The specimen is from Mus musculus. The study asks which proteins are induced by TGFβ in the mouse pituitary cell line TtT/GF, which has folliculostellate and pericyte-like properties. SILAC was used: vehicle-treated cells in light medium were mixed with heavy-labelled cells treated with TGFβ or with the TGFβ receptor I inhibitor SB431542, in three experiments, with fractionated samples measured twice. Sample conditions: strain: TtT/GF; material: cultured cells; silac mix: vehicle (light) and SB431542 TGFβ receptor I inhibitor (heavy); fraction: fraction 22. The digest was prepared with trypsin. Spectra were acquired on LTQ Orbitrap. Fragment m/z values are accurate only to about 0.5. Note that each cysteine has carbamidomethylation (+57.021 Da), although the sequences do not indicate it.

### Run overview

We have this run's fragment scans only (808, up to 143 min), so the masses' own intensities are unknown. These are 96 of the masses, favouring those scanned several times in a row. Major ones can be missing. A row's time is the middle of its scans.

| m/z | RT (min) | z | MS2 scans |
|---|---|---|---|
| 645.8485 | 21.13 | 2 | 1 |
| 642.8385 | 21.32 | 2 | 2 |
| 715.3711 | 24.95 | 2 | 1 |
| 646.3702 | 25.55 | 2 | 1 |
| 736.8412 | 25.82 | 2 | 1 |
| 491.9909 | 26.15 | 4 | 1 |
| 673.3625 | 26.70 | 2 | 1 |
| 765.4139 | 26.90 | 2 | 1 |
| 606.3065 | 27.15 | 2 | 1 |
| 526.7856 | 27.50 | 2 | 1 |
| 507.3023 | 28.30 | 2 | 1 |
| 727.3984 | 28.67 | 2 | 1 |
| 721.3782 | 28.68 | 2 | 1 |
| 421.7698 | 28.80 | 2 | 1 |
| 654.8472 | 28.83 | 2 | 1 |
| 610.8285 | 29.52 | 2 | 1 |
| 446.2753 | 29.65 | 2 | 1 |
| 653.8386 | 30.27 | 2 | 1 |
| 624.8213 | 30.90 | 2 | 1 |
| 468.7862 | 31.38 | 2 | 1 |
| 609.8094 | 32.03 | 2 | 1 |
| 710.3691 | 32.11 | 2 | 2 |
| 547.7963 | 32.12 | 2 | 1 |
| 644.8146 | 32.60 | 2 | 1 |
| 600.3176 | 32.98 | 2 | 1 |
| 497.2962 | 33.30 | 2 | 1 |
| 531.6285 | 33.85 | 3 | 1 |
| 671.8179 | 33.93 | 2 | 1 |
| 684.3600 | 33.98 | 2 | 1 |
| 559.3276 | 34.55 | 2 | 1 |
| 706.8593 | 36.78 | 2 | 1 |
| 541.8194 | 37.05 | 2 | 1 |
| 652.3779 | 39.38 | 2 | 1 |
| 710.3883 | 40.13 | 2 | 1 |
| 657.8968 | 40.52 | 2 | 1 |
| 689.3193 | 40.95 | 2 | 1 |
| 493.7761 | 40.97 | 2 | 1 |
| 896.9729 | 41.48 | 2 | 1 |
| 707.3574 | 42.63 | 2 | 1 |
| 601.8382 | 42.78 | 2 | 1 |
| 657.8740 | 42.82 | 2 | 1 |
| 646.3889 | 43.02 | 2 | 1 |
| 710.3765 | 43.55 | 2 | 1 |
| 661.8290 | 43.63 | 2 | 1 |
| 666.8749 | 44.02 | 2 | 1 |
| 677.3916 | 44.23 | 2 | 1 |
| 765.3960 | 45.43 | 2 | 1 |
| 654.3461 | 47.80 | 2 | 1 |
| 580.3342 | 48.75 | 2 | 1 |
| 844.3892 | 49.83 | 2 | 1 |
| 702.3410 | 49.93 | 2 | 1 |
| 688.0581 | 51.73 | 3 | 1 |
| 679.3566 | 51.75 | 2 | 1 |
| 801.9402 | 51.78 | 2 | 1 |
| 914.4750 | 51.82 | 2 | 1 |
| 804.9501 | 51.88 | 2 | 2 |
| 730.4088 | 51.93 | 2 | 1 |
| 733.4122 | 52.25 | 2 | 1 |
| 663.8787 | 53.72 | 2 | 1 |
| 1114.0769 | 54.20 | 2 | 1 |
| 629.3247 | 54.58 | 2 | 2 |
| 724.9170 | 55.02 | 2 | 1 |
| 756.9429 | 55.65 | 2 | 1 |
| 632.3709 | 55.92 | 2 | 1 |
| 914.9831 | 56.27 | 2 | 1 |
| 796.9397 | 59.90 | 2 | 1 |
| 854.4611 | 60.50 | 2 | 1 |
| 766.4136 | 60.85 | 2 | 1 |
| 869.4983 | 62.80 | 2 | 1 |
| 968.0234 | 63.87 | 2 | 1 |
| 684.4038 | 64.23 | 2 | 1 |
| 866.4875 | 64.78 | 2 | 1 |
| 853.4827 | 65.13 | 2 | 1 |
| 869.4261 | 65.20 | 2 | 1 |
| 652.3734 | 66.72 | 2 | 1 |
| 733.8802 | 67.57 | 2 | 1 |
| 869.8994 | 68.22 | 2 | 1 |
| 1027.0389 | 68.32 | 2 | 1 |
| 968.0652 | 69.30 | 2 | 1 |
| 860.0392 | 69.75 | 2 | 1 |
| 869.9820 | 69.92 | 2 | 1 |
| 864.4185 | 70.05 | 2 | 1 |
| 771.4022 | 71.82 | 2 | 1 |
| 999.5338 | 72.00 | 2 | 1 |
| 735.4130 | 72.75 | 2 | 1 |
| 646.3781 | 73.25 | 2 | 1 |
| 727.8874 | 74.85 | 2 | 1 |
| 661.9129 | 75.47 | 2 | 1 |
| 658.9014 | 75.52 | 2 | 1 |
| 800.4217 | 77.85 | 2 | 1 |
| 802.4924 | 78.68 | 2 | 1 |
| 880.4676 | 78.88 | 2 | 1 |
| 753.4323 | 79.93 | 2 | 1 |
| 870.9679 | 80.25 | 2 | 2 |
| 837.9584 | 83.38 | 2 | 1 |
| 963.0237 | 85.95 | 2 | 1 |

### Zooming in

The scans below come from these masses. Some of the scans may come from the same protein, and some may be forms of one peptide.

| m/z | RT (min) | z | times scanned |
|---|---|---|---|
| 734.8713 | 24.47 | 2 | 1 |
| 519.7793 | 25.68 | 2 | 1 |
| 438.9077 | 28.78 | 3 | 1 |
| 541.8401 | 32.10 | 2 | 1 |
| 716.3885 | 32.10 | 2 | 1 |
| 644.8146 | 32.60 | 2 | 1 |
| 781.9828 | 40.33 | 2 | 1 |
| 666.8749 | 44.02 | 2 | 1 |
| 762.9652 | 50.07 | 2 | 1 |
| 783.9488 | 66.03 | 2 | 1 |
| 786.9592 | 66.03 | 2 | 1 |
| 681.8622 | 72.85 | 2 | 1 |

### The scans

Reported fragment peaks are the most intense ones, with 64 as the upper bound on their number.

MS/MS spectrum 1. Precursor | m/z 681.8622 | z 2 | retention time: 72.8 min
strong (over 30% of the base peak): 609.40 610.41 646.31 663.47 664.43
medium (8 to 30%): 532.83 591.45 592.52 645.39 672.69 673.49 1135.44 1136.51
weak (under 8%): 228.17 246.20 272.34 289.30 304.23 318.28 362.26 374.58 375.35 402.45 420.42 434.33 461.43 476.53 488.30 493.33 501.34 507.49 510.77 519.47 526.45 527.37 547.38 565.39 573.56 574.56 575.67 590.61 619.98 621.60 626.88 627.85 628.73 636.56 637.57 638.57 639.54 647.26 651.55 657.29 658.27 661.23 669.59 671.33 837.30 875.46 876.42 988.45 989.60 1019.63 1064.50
Ions assigned:
228.17 b2
375.35 b3
488.30 b4
526.45 y5
527.37 y5 iso1
672.69 precursor-H2O²⁺
837.30 b6
875.46 y7
988.45 y8
1135.44 y9
1136.51 y9 iso1
Sequences that fit: {"VQFLWYGTTNK[+6.0201]": "25%", "none of these": "75%"}
Protein: Alpha-mannosidase 2 (Man2a1, P27046), if the peptide is right

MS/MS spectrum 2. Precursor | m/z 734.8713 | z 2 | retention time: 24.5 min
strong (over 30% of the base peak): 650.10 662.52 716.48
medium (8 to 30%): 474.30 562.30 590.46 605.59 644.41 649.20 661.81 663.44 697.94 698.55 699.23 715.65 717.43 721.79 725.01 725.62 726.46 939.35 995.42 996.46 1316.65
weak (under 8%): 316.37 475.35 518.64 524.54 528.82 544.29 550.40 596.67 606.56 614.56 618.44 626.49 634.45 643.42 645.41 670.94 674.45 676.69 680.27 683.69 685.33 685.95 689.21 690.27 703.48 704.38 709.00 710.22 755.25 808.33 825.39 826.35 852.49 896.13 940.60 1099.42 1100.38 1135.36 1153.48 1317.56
Ions assigned:
316.37 y2
474.30 y4
475.35 y4 iso1
550.40 y10²⁺
626.49 y6-H2O
644.41 y6
645.41 y6 iso1
650.10 y12²⁺
685.33 y13²⁺
808.33 b8-NH3
825.39 b8
826.35 b8 iso1
852.49 y8
995.42 b10
996.46 b10 iso1
1153.48 b12
1316.65 b13
1317.56 b13 iso1
Sequences that fit: {"VAAQCSHAAVSAYK[+6.0201]": "99%"}
Protein: Peptidyl-tRNA hydrolase 2, mitochondrial (Ptrh2, Q8R2Y8)

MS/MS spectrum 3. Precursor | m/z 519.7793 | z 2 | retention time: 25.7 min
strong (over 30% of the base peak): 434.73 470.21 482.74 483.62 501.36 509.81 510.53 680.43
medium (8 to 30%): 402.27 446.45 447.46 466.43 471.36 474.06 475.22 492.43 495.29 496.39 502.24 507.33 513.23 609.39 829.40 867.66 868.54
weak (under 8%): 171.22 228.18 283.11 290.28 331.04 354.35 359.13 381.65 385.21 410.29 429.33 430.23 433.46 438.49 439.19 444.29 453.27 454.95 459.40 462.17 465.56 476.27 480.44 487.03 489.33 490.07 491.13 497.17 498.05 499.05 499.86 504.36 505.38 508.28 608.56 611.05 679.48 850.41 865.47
Ions assigned:
171.22 b2
228.18 b3
359.13 b4
402.27 a5
430.23 b5
434.73 y8²⁺
470.21 y9²⁺
510.53 precursor-H2O²⁺
609.39 y5
680.43 y6
829.40 b8
868.54 y8
Sequences that fit: {"VAGMAVYHGK[+6.0201]": "99%"}
Protein: E3 ubiquitin-protein ligase NEDD4 (Nedd4, P46935)

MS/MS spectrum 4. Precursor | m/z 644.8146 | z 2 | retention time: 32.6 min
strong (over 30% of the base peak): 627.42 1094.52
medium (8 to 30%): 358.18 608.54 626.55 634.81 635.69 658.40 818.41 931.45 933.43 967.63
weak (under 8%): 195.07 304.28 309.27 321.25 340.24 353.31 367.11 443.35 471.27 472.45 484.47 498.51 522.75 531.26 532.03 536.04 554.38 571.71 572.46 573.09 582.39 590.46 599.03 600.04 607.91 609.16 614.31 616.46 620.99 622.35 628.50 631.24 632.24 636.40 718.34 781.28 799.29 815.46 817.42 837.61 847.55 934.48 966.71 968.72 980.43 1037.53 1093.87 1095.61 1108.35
Ions assigned:
195.07 b2
309.27 y3
340.24 b3-H2O
358.18 b3
471.27 b4
472.45 y4
554.38 y5-NH3
616.46 y10²⁺
631.24 b5
632.24 b5 iso1
635.69 precursor-H2O²⁺
658.40 y6
718.34 b6
817.42 b7
818.41 y7
931.45 y8
980.43 b8
1094.52 y9
1095.61 y9 iso1
Sequences that fit: {"GHYLCSVYGAR[+6.0201]": "99%"}
Protein: Dehydrogenase/reductase SDR family member 1 (Dhrs1, Q99L04)

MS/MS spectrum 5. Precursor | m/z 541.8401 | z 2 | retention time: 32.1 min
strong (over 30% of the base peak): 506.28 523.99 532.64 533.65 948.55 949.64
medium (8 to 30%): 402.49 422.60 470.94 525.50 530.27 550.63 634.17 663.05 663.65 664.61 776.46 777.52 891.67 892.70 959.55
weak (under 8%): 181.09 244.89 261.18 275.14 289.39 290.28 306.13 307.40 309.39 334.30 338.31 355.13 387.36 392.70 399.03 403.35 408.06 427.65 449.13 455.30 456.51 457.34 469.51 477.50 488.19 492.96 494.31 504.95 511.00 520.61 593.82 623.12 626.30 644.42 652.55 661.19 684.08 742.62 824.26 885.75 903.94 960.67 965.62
Ions assigned:
289.39 b3-H2O
307.40 b3
309.39 y2
402.49 b4-H2O
422.60 y3
532.64 precursor-H2O²⁺
550.63 y4
663.65 y5
664.61 y5 iso1
776.46 y6
885.75 b8-NH3
891.67 y7
948.55 y8
Sequences that fit: {"K[+6.0201]GDIIQLQR[+6.0201]": "99%"}
Protein: Bifunctional glutamate/proline--tRNA ligase (Eprs1, Q8CGC7)

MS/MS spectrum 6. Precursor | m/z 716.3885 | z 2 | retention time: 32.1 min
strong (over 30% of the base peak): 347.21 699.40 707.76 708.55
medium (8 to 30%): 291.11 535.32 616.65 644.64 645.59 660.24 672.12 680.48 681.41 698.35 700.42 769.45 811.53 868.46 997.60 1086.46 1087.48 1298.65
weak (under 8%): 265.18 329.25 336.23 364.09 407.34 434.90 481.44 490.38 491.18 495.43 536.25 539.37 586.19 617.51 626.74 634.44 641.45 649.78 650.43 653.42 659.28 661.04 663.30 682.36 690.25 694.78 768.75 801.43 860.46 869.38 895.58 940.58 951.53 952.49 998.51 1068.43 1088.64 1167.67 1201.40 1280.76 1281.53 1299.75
Ions assigned:
329.25 y3-H2O
336.23 a3
347.21 y3
364.09 b3
407.34 a4
434.90 y7²⁺
481.44 y4
616.65 y10²⁺
660.24 y11²⁺
663.30 b6
707.76 precursor-H2O²⁺
769.45 y6
868.46 y7
951.53 b8
997.60 y8
998.51 y8 iso1
Sequences that fit: {"LSYAEVCQK[+6.0201]PPK[+6.0201]": "99%"}
Protein: La-related protein 4 (Larp4, Q8BWW4)

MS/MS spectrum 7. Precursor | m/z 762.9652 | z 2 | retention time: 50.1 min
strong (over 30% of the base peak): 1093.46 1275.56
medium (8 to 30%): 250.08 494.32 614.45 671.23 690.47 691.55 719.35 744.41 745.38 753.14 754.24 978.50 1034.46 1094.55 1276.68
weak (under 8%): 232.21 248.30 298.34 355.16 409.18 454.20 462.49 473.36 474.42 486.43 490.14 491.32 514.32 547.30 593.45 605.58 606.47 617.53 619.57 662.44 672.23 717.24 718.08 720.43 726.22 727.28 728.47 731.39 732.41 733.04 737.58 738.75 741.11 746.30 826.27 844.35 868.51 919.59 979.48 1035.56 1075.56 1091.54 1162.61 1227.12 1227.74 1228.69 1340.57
Ions assigned:
250.08 y2
491.32 y4
547.30 y9²⁺
614.45 y10²⁺
671.23 y11²⁺
868.51 y7
919.59 b8
978.50 y8-H2O
1034.46 b9
1035.56 b9 iso1
1075.56 y9-H2O
1093.46 y9
1094.55 y9 iso1
1162.61 b10
1227.74 y10
1228.69 y10 iso1
1275.56 b11
1276.68 b11 iso1
Sequences that fit: {"AIIK[+6.0201]PQYVDQIPK[+6.0201]": "99%"}
Protein: ATP-binding cassette sub-family E member 1 (Abce1, P61222)

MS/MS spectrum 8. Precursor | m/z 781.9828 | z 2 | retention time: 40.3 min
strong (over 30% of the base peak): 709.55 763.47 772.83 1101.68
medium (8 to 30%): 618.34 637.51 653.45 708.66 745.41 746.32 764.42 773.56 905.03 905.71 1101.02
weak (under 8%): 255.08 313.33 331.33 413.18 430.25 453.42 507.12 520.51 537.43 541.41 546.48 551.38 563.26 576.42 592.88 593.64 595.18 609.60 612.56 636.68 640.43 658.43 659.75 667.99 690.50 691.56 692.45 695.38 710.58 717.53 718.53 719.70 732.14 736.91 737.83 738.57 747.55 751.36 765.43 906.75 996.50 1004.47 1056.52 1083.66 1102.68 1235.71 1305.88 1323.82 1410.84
Ions assigned:
541.41 b5-H2O
618.34 y12²⁺
640.43 b6-H2O
653.45 b13-H2O²⁺
658.43 b6
667.99 y13²⁺
695.38 y7
708.66 y14-H2O²⁺
717.53 y14²⁺
738.57 b7-NH3
772.83 precursor-H2O²⁺
905.71 y9
906.75 y9 iso1
1004.47 y10
1056.52 b10
1083.66 y11-H2O
1101.68 y11
1102.68 y11 iso1
1235.71 y12
1305.88 b13-H2O
1323.82 b13
1410.84 b14
Sequences that fit: {"EVVK[+6.0201]PVPITSPAVSK[+6.0201]": "99%"}
Protein: PDZ and LIM domain protein 5 (Pdlim5, Q8CI51)

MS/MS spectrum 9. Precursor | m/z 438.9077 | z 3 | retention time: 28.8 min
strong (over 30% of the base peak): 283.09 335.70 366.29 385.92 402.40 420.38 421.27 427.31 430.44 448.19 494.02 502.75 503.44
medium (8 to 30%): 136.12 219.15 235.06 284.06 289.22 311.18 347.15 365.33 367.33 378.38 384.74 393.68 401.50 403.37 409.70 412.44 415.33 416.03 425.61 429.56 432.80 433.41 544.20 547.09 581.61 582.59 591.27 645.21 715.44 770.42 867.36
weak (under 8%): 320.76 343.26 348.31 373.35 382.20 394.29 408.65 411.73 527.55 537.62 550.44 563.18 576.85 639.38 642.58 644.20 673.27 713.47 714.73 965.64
Ions assigned:
283.09 a2
311.18 b2
335.70 y9³⁺
384.74 y10³⁺
385.92 y7²⁺
420.38 a3
448.19 b3
502.75 y9²⁺
581.61 b10²⁺
673.27 y6
713.47 b6
770.42 y7
867.36 y8
Sequences that fit: {"YFHPPAHLQAK[+6.0201]": "98%"}
Protein: Muscleblind-like protein 1 (Mbnl1, Q9JKP5) (or a close relative)

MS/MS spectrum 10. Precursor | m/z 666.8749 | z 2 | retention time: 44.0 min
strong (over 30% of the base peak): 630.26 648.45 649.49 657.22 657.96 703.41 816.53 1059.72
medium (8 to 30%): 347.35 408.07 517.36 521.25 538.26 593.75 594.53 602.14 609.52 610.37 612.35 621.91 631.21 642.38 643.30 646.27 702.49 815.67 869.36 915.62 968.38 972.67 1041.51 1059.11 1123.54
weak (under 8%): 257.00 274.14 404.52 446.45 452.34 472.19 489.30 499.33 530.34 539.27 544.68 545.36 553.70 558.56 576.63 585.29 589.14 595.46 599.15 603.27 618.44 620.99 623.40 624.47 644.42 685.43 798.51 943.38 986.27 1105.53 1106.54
Ions assigned:
274.14 b2
347.35 y3
446.45 y4
489.30 a5
499.33 b5-H2O
517.36 b5
530.34 y11²⁺
545.36 y5
610.37 y12²⁺
612.35 b6-H2O
630.26 b6
631.21 b6 iso1
646.27 y6
657.96 precursor-H2O²⁺
685.43 y7-H2O
703.41 y7
798.51 y8-H2O
816.53 y8
869.36 b9-H2O
915.62 y9
972.67 y10
1059.72 y11
1105.53 b11-H2O
1123.54 b11
Sequences that fit: {"LCSGVLGTVVHGK[+6.0201]": "99%"}
Protein: Mitochondrial carrier homolog 2 (Mtch2, Q791V5)

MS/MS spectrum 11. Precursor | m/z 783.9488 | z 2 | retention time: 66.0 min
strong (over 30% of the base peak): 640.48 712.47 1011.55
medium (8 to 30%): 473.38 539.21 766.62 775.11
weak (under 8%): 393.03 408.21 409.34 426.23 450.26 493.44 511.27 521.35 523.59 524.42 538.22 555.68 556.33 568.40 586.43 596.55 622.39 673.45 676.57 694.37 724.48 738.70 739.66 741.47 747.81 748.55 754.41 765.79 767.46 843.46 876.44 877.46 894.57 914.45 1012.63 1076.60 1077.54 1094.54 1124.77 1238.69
Ions assigned:
473.38 y5
538.22 b6-H2O
539.21 b6-NH3
556.33 b6
568.40 y6-H2O
586.43 y6
673.45 y7
724.48 b8
775.11 precursor-H2O²⁺
843.46 y9
894.57 b10
1011.55 y11
1012.63 y11 iso1
1076.60 b12-H2O
1094.54 b12
1124.77 y12
Sequences that fit: {"LGASNLPAGISLPASAK": "99%"}
Protein: Amino acid transporter heavy chain SLC3A2 (Slc3a2, P10852)

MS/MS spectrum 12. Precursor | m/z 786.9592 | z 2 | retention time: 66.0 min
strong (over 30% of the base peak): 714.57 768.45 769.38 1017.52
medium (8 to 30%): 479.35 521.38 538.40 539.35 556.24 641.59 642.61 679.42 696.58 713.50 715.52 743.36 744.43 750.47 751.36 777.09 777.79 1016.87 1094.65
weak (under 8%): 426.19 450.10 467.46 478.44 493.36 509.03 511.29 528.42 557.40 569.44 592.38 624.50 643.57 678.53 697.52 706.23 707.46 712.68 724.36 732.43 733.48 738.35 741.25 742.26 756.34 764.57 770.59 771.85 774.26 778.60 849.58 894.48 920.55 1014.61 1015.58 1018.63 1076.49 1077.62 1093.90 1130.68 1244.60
Against scan 11, the neutral mass is about 6.02 Da heavier. Shared peaks include scan 11's b6, b8, b10 and b12. Moved by the same mass: scan 11's y5 to 479.35, y6 to 592.38, y7 to 679.42, y9 to 849.58, y11 to 1017.52.
Ions assigned:
426.19 b5-NH3
479.35 y5
538.40 b6-H2O
539.35 b6-NH3
556.24 b6
557.40 b6 iso1
592.38 y6
679.42 y7
724.36 b8
777.79 precursor-H2O²⁺
849.58 y9
894.48 b10
920.55 y10
1017.52 y11
1018.63 y11 iso1
1094.65 b12
1130.68 y12
Sequences that fit: {"LGASNLPAGISLPASAK[+6.0201]": "99%"}
Protein: Amino acid transporter heavy chain SLC3A2 (Slc3a2, P10852)

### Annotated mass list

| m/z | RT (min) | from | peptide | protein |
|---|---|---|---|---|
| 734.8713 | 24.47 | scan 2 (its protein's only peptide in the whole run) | VAAQCSHAAVSAYK[+6.0201] | Ptrh2 (rests on one peptide) |
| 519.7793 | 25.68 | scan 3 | VAGMAVYHGK[+6.0201] | Nedd4 |
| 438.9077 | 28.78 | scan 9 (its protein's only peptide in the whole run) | YFHPPAHLQAK[+6.0201] | Mbnl1 (or a close relative) (rests on one peptide) |
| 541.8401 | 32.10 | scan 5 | K[+6.0201]GDIIQLQR[+6.0201] | Eprs1 |
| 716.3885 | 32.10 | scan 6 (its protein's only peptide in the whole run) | LSYAEVCQK[+6.0201]PPK[+6.0201] | Larp4 (rests on one peptide) |
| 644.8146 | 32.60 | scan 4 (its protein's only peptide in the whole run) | GHYLCSVYGAR[+6.0201] | Dhrs1 (rests on one peptide) |
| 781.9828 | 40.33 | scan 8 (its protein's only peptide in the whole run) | EVVK[+6.0201]PVPITSPAVSK[+6.0201] | Pdlim5 (rests on one peptide) |
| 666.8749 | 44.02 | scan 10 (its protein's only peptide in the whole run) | LCSGVLGTVVHGK[+6.0201] | Mtch2 (rests on one peptide) |
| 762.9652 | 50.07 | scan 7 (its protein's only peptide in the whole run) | AIIK[+6.0201]PQYVDQIPK[+6.0201] | Abce1 (rests on one peptide) |
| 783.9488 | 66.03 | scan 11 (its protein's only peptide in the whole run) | LGASNLPAGISLPASAK | Slc3a2 (rests on one peptide) |
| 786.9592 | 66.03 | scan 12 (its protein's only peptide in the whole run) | LGASNLPAGISLPASAK[+6.0201] | Slc3a2 (rests on one peptide) |
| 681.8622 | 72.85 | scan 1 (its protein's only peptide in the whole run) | VQFLWYGTTNK[+6.0201] (only a guess) | Man2a1, if the peptide is right (rests on one peptide) |